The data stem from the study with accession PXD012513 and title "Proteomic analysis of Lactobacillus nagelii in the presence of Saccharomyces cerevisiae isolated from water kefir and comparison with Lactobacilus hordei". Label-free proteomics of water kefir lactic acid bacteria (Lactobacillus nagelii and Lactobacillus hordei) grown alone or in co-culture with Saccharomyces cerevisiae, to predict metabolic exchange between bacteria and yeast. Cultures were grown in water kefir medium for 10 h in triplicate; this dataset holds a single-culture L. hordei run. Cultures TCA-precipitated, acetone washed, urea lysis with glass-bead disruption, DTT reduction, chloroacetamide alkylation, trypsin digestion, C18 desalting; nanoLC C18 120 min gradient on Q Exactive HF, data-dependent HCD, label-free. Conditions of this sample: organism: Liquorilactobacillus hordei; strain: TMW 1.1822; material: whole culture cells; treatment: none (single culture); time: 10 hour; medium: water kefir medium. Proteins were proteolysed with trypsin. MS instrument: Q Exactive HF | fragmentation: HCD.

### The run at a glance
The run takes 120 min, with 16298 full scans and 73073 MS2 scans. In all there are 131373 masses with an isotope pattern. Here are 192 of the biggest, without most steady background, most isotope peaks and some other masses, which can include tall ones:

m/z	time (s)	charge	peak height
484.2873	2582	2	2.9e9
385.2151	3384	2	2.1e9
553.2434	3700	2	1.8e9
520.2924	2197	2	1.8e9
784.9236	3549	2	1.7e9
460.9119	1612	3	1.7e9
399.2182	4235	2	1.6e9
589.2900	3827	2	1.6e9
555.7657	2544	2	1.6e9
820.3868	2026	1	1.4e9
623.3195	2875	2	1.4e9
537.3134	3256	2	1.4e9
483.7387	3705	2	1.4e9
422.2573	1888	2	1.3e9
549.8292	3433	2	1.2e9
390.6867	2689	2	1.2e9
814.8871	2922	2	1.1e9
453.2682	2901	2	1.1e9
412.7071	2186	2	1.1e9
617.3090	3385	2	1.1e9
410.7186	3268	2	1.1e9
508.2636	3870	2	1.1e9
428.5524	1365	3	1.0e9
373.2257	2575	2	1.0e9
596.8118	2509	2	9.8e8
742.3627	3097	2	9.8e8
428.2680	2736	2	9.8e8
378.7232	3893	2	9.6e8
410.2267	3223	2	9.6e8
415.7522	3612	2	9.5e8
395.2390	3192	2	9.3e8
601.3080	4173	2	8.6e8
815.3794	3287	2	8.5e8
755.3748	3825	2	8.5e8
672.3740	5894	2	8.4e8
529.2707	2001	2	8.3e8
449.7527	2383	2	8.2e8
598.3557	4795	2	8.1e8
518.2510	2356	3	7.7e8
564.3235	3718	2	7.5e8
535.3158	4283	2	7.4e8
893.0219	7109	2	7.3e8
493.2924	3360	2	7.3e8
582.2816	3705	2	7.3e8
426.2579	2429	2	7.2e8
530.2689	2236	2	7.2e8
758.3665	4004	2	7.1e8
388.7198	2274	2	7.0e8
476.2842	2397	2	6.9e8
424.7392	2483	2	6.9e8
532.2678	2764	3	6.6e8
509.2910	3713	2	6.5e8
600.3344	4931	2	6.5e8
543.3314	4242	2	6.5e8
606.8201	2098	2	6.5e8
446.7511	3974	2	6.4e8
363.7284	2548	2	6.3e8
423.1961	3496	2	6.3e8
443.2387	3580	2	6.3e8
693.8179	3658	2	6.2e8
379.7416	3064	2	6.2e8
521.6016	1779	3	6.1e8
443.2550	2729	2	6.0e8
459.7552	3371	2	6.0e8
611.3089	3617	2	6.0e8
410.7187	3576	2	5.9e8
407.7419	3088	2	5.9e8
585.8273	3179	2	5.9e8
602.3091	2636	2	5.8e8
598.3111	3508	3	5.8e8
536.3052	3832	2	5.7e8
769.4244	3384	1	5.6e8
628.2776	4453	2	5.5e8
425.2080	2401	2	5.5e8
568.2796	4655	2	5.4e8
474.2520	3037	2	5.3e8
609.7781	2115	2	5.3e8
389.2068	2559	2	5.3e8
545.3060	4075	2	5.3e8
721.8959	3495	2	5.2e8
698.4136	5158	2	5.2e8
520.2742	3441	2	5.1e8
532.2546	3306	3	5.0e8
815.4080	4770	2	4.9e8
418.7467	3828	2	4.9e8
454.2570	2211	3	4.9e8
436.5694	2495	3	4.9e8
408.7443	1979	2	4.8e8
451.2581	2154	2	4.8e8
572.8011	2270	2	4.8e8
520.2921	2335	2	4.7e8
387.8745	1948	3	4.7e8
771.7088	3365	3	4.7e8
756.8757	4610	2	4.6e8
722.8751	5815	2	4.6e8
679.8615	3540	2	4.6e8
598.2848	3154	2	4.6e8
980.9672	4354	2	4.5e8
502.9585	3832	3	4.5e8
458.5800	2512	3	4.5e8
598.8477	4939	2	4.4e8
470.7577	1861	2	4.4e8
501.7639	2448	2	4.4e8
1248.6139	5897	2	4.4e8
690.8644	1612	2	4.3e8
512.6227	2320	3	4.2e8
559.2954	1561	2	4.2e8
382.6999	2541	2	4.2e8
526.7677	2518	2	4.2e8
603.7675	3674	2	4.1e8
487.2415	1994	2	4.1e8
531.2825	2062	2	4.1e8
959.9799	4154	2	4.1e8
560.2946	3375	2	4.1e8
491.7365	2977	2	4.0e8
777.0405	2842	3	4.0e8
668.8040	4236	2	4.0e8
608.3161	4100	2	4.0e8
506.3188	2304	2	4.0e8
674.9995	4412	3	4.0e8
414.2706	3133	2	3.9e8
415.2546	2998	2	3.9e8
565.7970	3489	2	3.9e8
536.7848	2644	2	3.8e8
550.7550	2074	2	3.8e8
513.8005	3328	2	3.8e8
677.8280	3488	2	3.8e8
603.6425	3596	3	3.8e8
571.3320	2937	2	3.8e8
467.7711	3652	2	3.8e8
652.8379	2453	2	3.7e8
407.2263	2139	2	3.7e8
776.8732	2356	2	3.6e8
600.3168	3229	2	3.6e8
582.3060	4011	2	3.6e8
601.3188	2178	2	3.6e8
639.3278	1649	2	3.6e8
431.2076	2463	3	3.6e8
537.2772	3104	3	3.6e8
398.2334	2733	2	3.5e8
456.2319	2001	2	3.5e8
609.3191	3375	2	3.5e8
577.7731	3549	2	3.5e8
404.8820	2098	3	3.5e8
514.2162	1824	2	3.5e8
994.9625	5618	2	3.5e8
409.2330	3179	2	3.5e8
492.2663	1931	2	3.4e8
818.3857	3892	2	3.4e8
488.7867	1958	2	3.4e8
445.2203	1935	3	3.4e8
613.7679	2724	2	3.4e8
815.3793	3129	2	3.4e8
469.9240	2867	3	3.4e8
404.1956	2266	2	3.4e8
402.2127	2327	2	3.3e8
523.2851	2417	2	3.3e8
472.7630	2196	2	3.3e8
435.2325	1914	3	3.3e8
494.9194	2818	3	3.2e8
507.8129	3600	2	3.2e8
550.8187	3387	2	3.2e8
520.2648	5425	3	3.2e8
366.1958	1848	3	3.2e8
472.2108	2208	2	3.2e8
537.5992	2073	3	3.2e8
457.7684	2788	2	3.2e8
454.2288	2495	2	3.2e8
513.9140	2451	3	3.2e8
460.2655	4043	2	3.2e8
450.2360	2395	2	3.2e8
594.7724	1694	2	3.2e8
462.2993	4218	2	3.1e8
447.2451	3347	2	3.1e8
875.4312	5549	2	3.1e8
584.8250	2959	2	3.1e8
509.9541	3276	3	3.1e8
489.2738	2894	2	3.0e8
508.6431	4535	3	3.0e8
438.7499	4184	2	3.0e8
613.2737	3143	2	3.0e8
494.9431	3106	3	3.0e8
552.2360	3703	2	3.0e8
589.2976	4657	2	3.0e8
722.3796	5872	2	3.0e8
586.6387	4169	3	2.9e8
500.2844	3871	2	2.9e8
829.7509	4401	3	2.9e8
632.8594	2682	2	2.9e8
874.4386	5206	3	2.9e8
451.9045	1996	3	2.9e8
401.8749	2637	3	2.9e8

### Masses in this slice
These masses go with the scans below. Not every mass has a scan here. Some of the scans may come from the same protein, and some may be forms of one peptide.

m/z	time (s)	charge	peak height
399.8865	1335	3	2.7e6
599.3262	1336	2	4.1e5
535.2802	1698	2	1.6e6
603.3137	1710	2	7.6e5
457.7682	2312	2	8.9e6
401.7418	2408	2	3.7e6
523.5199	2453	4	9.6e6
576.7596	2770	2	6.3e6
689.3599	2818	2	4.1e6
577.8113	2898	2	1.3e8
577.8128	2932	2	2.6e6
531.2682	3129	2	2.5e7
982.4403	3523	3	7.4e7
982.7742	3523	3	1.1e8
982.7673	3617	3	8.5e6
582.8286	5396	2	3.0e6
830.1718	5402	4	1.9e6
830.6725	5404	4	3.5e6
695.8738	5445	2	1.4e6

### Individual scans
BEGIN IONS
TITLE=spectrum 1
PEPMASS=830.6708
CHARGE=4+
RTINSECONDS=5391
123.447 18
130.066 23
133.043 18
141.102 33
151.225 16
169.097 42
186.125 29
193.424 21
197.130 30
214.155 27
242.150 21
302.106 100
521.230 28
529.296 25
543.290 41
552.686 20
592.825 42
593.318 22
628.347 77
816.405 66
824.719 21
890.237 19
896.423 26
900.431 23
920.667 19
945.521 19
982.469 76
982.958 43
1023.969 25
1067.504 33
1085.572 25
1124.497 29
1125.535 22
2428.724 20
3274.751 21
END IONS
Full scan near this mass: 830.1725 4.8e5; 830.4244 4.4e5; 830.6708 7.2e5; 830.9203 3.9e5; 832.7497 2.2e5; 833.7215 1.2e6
Peak labels: 816.405 is y15++; 896.423 is y16++; 982.469 is y18++; 169.097 is b2; 1085.572 is b10; 543.290 is b10++; 592.825 is b11++; 628.347 is b12++; 141.102 is a2; 197.130 is PV internal; 242.150 is GIA internal; 133.043 is immonium C(cam)
Top hit: APVSSNRPYIVAVTAC[Carbamidomethyl]PTGIAHTYMAEEALK via the M+2 peak
Confidence: 60%
Alternative assignments: none

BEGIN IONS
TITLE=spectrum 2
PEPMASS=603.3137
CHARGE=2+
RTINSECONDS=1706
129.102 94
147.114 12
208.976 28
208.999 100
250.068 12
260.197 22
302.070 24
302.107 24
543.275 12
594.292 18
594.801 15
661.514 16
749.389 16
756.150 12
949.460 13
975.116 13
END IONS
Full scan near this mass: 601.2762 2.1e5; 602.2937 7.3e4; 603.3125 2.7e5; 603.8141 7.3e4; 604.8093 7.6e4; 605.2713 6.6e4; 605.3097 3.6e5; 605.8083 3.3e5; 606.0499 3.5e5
Peak labels: 147.114 is y1; 260.197 is y2; 749.389 is y7; 949.460 is y9; 129.102 is y1-H2O; 594.801 is prec-NH3++
Top hit: KQAEAM[Oxidation]GVDIK
Confidence: 90%
Alternative assignments: none

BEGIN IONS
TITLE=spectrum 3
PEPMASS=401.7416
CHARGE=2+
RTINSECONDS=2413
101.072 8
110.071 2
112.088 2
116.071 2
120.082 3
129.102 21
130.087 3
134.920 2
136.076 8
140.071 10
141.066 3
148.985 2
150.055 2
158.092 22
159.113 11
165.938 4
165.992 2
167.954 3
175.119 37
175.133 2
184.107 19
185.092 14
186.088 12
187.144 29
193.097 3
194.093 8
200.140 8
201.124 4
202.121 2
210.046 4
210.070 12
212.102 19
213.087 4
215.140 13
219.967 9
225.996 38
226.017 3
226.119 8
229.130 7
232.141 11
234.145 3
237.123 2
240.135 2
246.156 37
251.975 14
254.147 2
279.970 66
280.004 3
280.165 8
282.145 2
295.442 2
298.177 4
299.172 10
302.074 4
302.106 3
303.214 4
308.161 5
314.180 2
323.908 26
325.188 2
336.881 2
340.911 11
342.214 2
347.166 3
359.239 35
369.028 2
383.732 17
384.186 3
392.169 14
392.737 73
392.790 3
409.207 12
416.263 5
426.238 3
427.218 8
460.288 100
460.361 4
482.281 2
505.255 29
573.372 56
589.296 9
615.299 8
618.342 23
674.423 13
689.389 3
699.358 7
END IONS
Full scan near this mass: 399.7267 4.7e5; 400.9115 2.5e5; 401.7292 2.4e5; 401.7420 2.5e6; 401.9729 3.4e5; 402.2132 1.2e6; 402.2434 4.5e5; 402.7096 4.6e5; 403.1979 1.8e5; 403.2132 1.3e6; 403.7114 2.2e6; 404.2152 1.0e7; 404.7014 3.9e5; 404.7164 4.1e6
Peak labels: 175.119 is y1; 246.156 is y2; 359.239 is y3; 460.288 is y4; 573.372 is y5; 674.423 is y6; 158.092 is y1-NH3; 229.130 is y2-NH3; 342.214 is y3-NH3; 212.102 is b2-H2O; 213.087 is b2-NH3; 325.188 is b3-H2O; 426.238 is b4-H2O; 427.218 is b4-NH3; 101.072 is a1; 202.121 is a2; 392.737 is prec-H2O++; 187.144 is TI-CO internal; 215.140 is TI internal; 112.088 is immonium R-NH3
Top hit: QTITIAR
Confidence: 99%
Alternative assignments: none

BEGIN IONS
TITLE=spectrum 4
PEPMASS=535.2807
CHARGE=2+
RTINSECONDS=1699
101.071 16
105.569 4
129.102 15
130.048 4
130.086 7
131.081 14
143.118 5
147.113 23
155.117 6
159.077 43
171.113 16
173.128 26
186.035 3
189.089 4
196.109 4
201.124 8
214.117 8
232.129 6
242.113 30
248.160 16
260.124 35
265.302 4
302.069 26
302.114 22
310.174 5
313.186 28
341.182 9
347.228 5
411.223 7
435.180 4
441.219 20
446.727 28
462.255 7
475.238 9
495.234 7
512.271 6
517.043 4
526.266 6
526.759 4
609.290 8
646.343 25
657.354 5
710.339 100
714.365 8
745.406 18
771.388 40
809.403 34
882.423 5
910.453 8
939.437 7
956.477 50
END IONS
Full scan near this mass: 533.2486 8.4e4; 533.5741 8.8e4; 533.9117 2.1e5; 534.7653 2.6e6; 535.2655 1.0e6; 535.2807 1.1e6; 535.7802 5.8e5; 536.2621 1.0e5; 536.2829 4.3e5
Peak labels: 147.113 is y1; 310.174 is y2; 411.223 is y3; 512.271 is y4; 714.365 is y6; 771.388 is y7; 956.477 is y9; 171.113 is b2; 129.102 is y1-H2O; 130.086 is y1-NH3; 882.423 is y8-NH3; 441.219 is y8-H2O++; 939.437 is y9-NH3; 143.118 is a2; 526.759 is prec-NH3++; 101.071 is immonium Q
Top hit: IGQGTTTTYK
Confidence: 99%
Alternative assignments: none
Likely interfering peptide: TGTVTM[Oxidation]DVTK, charge 2, m/z 534.77; its peaks: 159.077 is b2; 248.160 is y2; 260.124 is b3; 347.228 is y3; 462.255 is y4; 609.290 is y5; 710.339 is y6; 809.403 is y7; 910.453 is y8

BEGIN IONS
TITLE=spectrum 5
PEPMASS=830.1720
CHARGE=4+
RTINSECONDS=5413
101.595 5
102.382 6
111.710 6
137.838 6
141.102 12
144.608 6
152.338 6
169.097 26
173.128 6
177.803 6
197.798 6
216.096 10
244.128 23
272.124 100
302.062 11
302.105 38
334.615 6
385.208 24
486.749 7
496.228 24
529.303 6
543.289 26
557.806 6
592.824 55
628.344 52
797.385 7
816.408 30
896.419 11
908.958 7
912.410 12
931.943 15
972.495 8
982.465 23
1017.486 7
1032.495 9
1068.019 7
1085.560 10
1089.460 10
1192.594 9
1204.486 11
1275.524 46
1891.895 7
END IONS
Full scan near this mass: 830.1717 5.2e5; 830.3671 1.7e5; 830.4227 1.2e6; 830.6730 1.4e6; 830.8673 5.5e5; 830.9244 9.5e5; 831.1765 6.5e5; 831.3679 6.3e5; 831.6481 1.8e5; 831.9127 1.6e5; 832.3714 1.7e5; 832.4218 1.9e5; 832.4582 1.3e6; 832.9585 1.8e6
Peak labels: 816.408 is y15++; 896.419 is y16++; 931.943 is y17++; 982.465 is y18++; 169.097 is b2; 972.495 is b9; 486.749 is b9++; 1085.560 is b10; 543.289 is b10++; 592.824 is b11++; 628.344 is b12++; 141.102 is a2
Top hit: APVSSNRPYIVAVTAC[Carbamidomethyl]PTGIAHTYMAEEALK
Confidence: 90%
Alternative assignments: none

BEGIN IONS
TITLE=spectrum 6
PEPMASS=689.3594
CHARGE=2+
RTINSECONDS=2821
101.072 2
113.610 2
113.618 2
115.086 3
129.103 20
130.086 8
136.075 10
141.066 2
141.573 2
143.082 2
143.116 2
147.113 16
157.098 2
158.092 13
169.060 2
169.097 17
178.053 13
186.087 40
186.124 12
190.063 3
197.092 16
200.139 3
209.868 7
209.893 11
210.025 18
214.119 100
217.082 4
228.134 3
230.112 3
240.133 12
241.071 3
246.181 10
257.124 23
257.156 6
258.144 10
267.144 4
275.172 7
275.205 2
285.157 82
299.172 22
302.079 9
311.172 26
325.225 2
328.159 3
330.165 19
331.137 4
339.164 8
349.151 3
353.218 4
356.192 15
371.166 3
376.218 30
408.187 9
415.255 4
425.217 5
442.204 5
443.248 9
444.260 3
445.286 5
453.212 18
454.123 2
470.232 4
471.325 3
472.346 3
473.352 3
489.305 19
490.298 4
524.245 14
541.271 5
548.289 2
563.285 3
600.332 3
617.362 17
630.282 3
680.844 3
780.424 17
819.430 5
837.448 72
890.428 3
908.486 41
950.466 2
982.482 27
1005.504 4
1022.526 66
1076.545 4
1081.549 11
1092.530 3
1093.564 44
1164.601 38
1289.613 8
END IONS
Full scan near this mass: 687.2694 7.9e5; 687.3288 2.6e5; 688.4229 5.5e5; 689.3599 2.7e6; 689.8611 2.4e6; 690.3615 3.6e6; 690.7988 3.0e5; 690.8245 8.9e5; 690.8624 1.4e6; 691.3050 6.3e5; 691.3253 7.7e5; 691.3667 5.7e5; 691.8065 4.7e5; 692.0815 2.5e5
Peak labels: 147.113 is y1; 275.172 is y2; 376.218 is y3; 489.305 is y4; 617.362 is y5; 780.424 is y6; 837.448 is y7; 908.486 is y8; 1022.526 is y9; 1093.564 is y10; 1164.601 is y11; 214.119 is b2; 285.157 is b3; 356.192 is b4; 470.232 is b5; 541.271 is b6; 129.103 is y1-H2O; 130.086 is y1-NH3; 258.144 is y2-NH3; 600.332 is y5-NH3; 819.430 is y7-H2O; 1005.504 is y9-NH3; 1076.545 is y10-NH3; 197.092 is b2-NH3; 267.144 is b3-H2O; 339.164 is b4-NH3; 453.212 is b5-NH3; 524.245 is b6-NH3; 186.124 is a2; 680.844 is prec-NH3++; 115.086 is AA-CO internal; 143.082 is AA internal; 158.092 is NA-CO internal; 186.087 is NA internal; 230.112 is TQ internal; 257.124 is NAA internal; 328.159 is AANA internal; 349.151 is GYQ internal; 371.166 is NAAN internal; 101.072 is immonium Q; 136.075 is immonium Y
Top hit: VNAANAGYQLTQK
Confidence: 99%
Alternative assignments: none

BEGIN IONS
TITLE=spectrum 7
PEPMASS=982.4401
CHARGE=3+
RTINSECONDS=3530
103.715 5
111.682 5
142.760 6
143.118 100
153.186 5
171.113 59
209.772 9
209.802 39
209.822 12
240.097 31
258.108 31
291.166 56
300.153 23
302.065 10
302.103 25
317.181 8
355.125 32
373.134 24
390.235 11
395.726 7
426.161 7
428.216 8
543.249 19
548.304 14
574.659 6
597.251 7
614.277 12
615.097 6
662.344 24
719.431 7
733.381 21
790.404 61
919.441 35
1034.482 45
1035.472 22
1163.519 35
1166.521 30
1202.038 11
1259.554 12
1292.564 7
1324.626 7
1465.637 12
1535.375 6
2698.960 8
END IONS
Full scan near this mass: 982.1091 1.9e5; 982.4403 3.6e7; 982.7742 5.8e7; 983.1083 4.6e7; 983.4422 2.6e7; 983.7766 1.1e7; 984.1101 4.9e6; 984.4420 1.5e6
Peak labels: 291.166 is y3; 390.235 is y4; 548.304 is y6; 662.344 is y7; 733.381 is y8; 790.404 is y9; 919.441 is y10; 1034.482 is y11; 1163.519 is y12; 1465.637 is y15; 1166.521 is y23++; 1202.038 is y24++; 1259.554 is y25++; 171.113 is b2; 300.153 is b3; 428.216 is b4; 614.277 is b6; 597.251 is b6-NH3; 143.118 is a2; 240.097 is EQ-H2O internal; 258.108 is EQ internal; 355.125 is EQD-H2O internal; 373.134 is EQD internal
Top hit: AVEQDAPIFHADADSSQEDEGANGTVGSK
Confidence: 99%
Alternative assignments: none

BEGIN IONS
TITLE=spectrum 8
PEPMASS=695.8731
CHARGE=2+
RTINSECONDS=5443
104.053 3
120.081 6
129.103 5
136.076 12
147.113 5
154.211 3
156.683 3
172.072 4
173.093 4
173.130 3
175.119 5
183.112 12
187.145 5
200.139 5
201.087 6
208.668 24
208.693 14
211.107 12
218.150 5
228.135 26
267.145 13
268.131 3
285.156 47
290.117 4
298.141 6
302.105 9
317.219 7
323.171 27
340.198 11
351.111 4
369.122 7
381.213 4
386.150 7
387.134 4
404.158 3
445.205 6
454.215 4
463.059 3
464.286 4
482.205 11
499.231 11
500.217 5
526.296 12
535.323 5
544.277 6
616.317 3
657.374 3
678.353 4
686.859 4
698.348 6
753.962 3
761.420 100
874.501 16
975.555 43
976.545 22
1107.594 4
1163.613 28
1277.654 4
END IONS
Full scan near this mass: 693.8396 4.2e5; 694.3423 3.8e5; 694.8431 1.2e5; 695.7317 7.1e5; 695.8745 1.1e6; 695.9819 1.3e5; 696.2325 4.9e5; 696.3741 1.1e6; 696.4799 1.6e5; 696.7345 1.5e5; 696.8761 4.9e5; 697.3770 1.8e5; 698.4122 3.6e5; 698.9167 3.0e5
Peak labels: 147.113 is y1; 218.150 is y2; 317.219 is y3; 464.286 is y4; 535.323 is y5; 761.420 is y7; 381.213 is y7++; 874.501 is y8; 975.555 is y9; 1163.613 is y11; 1277.654 is y12; 228.135 is b2; 285.156 is b3; 129.103 is y1-H2O; 211.107 is b2-NH3; 267.145 is b3-H2O; 268.131 is b3-NH3; 499.231 is b5-H2O; 500.217 is b5-NH3; 200.139 is a2; 172.072 is NG internal; 173.093 is EA-CO internal; 201.087 is EA internal; 290.117 is GMT internal; 298.141 is PEA internal; 404.158 is NGMT internal; 445.205 is PEAF internal; 544.277 is PEAFV internal; 104.053 is immonium M; 120.081 is immonium F
Top hit: INGMTLPEAFVAK
Confidence: 99%
Alternative assignments: none

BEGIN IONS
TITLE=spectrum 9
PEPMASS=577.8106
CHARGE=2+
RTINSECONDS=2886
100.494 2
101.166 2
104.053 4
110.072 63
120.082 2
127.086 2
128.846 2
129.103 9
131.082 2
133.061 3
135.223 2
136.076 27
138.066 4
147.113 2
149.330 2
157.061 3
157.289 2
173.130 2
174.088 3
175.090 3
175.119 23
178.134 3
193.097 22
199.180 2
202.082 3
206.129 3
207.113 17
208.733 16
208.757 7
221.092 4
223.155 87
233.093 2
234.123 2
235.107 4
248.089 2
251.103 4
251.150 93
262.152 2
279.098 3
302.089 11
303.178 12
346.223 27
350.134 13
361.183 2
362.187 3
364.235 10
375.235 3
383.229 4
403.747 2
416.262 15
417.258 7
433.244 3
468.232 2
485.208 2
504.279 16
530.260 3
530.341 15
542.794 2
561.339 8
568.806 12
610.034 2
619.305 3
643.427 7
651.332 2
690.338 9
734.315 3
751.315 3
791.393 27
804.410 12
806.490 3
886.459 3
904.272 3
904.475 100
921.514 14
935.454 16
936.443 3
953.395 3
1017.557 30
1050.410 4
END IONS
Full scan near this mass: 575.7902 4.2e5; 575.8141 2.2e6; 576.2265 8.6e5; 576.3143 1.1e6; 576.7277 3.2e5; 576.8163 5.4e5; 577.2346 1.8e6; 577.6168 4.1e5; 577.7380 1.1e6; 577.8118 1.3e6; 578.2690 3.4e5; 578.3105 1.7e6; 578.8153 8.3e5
Peak labels: 175.119 is y1; 262.152 is y2; 375.235 is y3; 504.279 is y4; 619.305 is y5; 690.338 is y6; 791.393 is y7; 904.475 is y8; 1017.557 is y9; 251.150 is b2; 364.235 is b3; 886.459 is y8-H2O; 346.223 is b3-H2O; 223.155 is a2; 568.806 is prec-H2O++; 110.072 is immonium H
Top hit: HLLTADEISR
Confidence: 99%
Alternative assignments: none

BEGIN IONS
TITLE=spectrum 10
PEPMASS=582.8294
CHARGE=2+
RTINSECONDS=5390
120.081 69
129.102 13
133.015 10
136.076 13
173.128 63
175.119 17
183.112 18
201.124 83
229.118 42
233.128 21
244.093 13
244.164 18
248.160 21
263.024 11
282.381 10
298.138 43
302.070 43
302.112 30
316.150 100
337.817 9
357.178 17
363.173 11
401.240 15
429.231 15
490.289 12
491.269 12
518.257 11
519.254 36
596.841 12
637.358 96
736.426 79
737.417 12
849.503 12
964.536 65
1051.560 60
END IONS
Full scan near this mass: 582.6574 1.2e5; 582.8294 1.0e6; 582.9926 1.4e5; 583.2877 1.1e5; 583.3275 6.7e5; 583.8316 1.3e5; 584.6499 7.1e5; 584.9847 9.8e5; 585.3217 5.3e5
Peak labels: 248.160 is y2; 490.289 is y4; 637.358 is y5; 736.426 is y6; 849.503 is y7; 964.536 is y8; 1051.560 is y9; 201.124 is b2; 316.150 is b3; 429.231 is b4; 129.102 is y1-H2O; 183.112 is b2-H2O; 298.138 is b3-H2O; 173.128 is a2; 401.240 is a4; 229.118 is DL internal; 120.081 is immonium F
Top hit: LSDLVFLETK
Confidence: 99%
Alternative assignments: none

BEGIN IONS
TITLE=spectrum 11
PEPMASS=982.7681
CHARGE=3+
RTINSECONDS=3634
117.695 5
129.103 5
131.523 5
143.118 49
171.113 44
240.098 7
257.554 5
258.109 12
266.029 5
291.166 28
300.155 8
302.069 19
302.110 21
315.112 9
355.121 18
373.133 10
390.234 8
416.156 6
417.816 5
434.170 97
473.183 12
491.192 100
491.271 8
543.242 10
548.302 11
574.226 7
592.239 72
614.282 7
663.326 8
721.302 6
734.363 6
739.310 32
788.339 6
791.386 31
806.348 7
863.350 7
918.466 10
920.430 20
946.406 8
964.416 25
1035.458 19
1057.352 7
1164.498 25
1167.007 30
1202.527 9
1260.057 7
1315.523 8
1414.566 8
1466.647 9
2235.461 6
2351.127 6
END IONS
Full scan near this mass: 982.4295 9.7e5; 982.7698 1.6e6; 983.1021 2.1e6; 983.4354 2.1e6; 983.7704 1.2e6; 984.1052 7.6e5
Against scan 7, the neutral mass is about 0.98 Da heavier. Recurring here: scan 7's b2, b3, b6, y3, y4 and y6. Moved by the same mass: that scan's y7 to 663.326, y8 to 734.363, y9 to 791.386, y10 to 920.430, y11 to 1035.458.
Peak labels: 291.166 is y3; 390.234 is y4; 548.302 is y6; 663.326 is y7; 734.363 is y8; 791.386 is y9; 920.430 is y10; 1035.458 is y11; 1164.498 is y12; 1167.007 is y23++; 1202.527 is y24++; 1260.057 is y25++; 171.113 is b2; 300.155 is b3; 543.242 is b5; 614.282 is b6; 129.103 is y1-H2O; 143.118 is a2; 258.109 is ADA internal; 355.121 is EQD-H2O internal; 373.133 is EQD internal
Top hit: AVEQDAPIFHADADSSQEDEGAN[Deamidated]GTVGSK
Confidence: 98%
Alternative assignments: none

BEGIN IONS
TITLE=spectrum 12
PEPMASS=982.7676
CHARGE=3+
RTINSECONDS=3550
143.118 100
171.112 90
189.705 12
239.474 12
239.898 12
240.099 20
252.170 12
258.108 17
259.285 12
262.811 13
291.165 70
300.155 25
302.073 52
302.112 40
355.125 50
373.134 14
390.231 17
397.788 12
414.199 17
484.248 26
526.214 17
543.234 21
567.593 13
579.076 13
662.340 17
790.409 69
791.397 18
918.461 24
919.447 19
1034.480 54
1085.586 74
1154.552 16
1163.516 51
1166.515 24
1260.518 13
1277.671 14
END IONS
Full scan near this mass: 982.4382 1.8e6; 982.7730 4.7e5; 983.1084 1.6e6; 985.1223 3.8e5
Peak labels: 291.165 is y3; 390.231 is y4; 662.340 is y7; 790.409 is y9; 919.447 is y10; 1034.480 is y11; 1163.516 is y12; 1166.515 is y23++; 171.112 is b2; 300.155 is b3; 543.234 is b5; 526.214 is b5-NH3; 143.118 is a2; 240.099 is EQ-H2O internal; 258.108 is EQ internal; 355.125 is EQD-H2O internal; 373.134 is EQD internal
Top hit: AVEQDAPIFHADADSSQEDEGANGTVGSK via the M+1 peak
Confidence: 75%
Alternative assignments: AVEQ[Deamidated]DAPIFHADADSSQEDEGANGTVGSK - 10%
The 1 Da shift has two readings: isotope or deamidation.

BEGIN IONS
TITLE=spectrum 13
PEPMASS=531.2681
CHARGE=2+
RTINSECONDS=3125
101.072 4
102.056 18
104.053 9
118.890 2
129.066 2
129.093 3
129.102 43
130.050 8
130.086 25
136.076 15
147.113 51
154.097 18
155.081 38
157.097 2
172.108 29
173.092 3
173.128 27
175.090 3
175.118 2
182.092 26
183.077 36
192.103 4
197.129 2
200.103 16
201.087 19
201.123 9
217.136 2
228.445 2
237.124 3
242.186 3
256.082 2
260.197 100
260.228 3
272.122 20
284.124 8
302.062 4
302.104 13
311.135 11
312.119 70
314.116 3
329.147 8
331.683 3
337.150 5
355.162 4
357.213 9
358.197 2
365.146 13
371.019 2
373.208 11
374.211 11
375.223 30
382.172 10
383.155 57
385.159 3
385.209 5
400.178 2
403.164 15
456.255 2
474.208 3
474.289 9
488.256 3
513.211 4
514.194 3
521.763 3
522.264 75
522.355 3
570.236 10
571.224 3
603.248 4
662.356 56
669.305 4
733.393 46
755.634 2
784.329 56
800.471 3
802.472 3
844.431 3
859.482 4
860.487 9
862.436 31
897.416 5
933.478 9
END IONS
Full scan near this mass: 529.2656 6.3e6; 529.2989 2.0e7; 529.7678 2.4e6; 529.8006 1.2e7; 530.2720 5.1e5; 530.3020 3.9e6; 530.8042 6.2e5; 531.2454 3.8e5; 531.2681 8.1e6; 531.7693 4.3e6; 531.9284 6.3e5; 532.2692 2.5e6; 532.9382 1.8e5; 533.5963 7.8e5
Peak labels: 147.113 is y1; 260.197 is y2; 375.223 is y3; 474.289 is y4; 662.356 is y6; 331.683 is y6++; 733.393 is y7; 862.436 is y8; 933.478 is y9; 200.103 is b2; 329.147 is b3; 400.178 is b4; 129.102 is y1-H2O; 130.086 is y1-NH3; 242.186 is y2-H2O; 357.213 is y3-H2O; 358.197 is y3-NH3; 844.431 is y8-H2O; 182.092 is b2-H2O; 183.077 is b2-NH3; 311.135 is b3-H2O; 312.119 is b3-NH3; 382.172 is b4-H2O; 383.155 is b4-NH3; 513.211 is b5-H2O; 514.194 is b5-NH3; 570.236 is b6-H2O; 571.224 is b6-NH3; 669.305 is b7-H2O; 784.329 is b8-H2O; 897.416 is b9-H2O; 101.072 is a1; 172.108 is a2; 522.264 is prec-H2O++; 157.097 is GV internal; 173.092 is AE-CO internal; 201.087 is AE internal; 272.122 is AEA internal; 385.209 is GVDI internal; 403.164 is AEAM internal; 102.056 is immonium E; 104.053 is immonium M
Top hit: QAEAMGVDIK
Confidence: 99%
Alternative assignments: none

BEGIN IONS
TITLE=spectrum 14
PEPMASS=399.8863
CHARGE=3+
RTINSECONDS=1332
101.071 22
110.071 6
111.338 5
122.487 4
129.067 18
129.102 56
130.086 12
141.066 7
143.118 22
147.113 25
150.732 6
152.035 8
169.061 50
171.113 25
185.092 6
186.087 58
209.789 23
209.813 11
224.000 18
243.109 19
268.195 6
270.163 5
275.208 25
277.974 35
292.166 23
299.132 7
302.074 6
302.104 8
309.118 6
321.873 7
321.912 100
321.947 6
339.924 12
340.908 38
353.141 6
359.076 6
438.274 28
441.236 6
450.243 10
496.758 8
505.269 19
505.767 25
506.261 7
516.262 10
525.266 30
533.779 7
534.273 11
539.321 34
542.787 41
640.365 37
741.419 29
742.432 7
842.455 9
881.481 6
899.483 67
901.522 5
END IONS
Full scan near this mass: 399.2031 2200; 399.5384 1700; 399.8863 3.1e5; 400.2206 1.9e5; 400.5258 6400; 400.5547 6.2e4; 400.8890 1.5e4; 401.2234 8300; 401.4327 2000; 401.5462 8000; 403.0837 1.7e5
Compared with scan 4, this peptide measures about 128.09 Da heavier. Shared peaks include scan 4's b2 and y1. Shifted by that mass: that scan's y2 to 438.274 (y3 here), y3 to 539.321 (y4 here), y4 to 640.365 (y5 here), y6 to 842.455 (y7 here), y7 to 899.483 (y8 here).
Peak labels: 147.113 is y1; 275.208 is y2; 438.274 is y3; 539.321 is y4; 270.163 is y4++; 640.365 is y5; 741.419 is y6; 842.455 is y7; 899.483 is y8; 450.243 is y8++; 542.787 is y10++; 171.113 is b2; 129.102 is y1-H2O; 130.086 is y1-NH3; 881.481 is y8-H2O; 441.236 is y8-H2O++; 505.269 is y9-H2O++; 505.767 is y9-NH3++; 533.779 is y10-H2O++; 534.273 is y10-NH3++; 143.118 is a2; 186.087 is GQ internal; 243.109 is GQG internal; 292.166 is YK internal; 101.071 is immonium Q
Top hit: IGQGTTTTYKK
Confidence: 99%
Alternative assignments: none

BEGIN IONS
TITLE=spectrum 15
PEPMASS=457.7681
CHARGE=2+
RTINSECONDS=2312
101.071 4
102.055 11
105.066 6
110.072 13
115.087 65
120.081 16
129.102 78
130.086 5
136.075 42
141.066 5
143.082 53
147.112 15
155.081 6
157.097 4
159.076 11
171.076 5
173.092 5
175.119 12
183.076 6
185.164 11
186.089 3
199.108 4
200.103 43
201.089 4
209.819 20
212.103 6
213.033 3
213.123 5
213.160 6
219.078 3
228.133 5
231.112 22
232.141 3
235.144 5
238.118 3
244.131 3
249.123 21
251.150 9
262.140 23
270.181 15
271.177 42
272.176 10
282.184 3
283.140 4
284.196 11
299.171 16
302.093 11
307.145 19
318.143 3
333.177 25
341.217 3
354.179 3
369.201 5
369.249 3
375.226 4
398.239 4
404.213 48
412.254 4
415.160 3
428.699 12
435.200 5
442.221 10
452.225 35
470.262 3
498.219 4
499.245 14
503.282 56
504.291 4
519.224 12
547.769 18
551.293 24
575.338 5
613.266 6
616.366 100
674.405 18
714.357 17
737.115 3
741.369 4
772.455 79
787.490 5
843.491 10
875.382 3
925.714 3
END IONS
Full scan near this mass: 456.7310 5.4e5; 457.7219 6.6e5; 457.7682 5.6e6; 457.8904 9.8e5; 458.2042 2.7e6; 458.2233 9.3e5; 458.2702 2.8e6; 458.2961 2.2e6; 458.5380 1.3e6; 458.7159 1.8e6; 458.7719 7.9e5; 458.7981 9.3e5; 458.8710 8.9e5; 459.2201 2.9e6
Peak labels: 147.112 is y1; 262.140 is y2; 333.177 is y3; 404.213 is y4; 503.282 is y5; 616.366 is y6; 772.455 is y8; 843.491 is y9; 143.082 is b2; 200.103 is b3; 299.171 is b4; 412.254 is b5; 129.102 is y1-H2O; 130.086 is y1-NH3; 244.131 is y2-H2O; 115.087 is a2; 271.177 is a4; 157.097 is GV internal; 185.164 is VI-CO internal; 213.160 is VI internal; 228.133 is AGV internal; 270.181 is GVI internal; 284.196 is IVA internal; 341.217 is AGVI internal; 369.249 is GVIV internal
Top hit: AAGVIVAADK
Confidence: 99%
Alternative assignments: none

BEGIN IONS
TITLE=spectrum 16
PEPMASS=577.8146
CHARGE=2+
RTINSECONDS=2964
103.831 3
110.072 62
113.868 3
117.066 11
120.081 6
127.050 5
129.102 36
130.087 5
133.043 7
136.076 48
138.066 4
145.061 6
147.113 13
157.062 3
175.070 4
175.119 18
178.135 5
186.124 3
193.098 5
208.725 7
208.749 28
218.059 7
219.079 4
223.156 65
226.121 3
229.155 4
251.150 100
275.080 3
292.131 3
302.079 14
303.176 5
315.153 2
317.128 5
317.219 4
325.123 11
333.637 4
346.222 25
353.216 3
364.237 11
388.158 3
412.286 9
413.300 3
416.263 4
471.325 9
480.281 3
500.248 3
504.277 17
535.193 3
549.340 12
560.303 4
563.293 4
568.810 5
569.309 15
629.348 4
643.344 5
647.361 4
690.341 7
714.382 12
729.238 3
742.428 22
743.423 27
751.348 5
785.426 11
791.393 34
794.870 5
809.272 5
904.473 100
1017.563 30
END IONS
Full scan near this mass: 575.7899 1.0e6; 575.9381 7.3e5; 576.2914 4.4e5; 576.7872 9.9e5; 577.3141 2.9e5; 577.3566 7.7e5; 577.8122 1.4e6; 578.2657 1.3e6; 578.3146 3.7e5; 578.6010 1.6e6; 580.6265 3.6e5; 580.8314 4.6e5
Same precursor as scan 9. Recurring here: scan 9's b2, b3, y1, y4, y6, y7, y8 and y9.
Peak labels: 175.119 is y1; 504.277 is y4; 690.341 is y6; 791.393 is y7; 904.473 is y8; 1017.563 is y9; 251.150 is b2; 364.237 is b3; 346.222 is b3-H2O; 223.156 is a2; 568.810 is prec-H2O++; 110.072 is immonium H
Top hit: HLLTADEISR
Confidence: 90%
Alternative assignments: none
Likely interfering peptide: GSSDDKGPGM[Oxidation]AAYYGLK, charge 3, m/z 578.26; its peaks: 145.061 is b2; 147.113 is y1; 317.219 is y3; 480.281 is y4; 643.344 is y5; 714.382 is y6

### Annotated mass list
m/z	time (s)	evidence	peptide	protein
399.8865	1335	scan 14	IGQGTTTTYKK	Lipoprotein (A0A3S6QP14)
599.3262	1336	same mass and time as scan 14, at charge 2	IGQGTTTTYKK	Lipoprotein (A0A3S6QP14)
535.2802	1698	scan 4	IGQGTTTTYK	Lipoprotein (A0A3S6QP14)
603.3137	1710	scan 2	KQAEAM[Oxidation]GVDIK	PTS fructose transporter subunit IIC (A0A3Q8CXR2)
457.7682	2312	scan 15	AAGVIVAADK	PTS fructose transporter subunit IIC (A0A3Q8CXR2)
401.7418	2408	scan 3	QTITIAR	Lipoprotein (A0A3S6QP14)
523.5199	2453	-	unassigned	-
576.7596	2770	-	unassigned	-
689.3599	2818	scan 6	VNAANAGYQLTQK	Lipoprotein (A0A3S6QP14)
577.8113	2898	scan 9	HLLTADEISR	PTS fructose transporter subunit IIC (A0A3Q8CXR2)
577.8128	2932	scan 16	HLLTADEISR	PTS fructose transporter subunit IIC (A0A3Q8CXR2)
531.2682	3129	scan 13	QAEAMGVDIK	PTS fructose transporter subunit IIC (A0A3Q8CXR2)
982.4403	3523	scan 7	AVEQDAPIFHADADSSQEDEGANGTVGSK	PTS fructose transporter subunit IIC (A0A3Q8CXR2)
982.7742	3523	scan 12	AVEQDAPIFHADADSSQEDEGANGTVGSK via the M+1 peak (uncertain)	PTS fructose transporter subunit IIC (A0A3Q8CXR2)
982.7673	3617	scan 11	AVEQDAPIFHADADSSQEDEGAN[Deamidated]GTVGSK	PTS fructose transporter subunit IIC (A0A3Q8CXR2)
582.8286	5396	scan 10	LSDLVFLETK	Lipoprotein (A0A3S6QP14)
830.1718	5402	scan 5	APVSSNRPYIVAVTAC[Carbamidomethyl]PTGIAHTYMAEEALK	PTS fructose transporter subunit IIC (A0A3Q8CXR2)
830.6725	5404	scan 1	APVSSNRPYIVAVTAC[Carbamidomethyl]PTGIAHTYMAEEALK via the M+2 peak (uncertain)	PTS fructose transporter subunit IIC (A0A3Q8CXR2), if the peptide is right
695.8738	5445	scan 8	INGMTLPEAFVAK	Lipoprotein (A0A3S6QP14)

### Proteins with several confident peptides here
- Scans 2, 5, 7, 9, 11, 12, 13, 15 and 16: 6 peptides of PTS fructose transporter subunit IIC (BSQ49_00330, A0A3Q8CXR2, Liquorilactobacillus hordei). These scans cover residues 170-211, 222-241 and 272-300 of its 649 residues. Scan 1 may belong here too.
- Scans 3, 4, 6, 8, 10 and 14: 6 peptides of Lipoprotein (BSQ49_05695, A0A3S6QP14, Liquorilactobacillus hordei). These scans cover residues 143-165, 181-187, 269-281 and 304-314 of its 380 residues.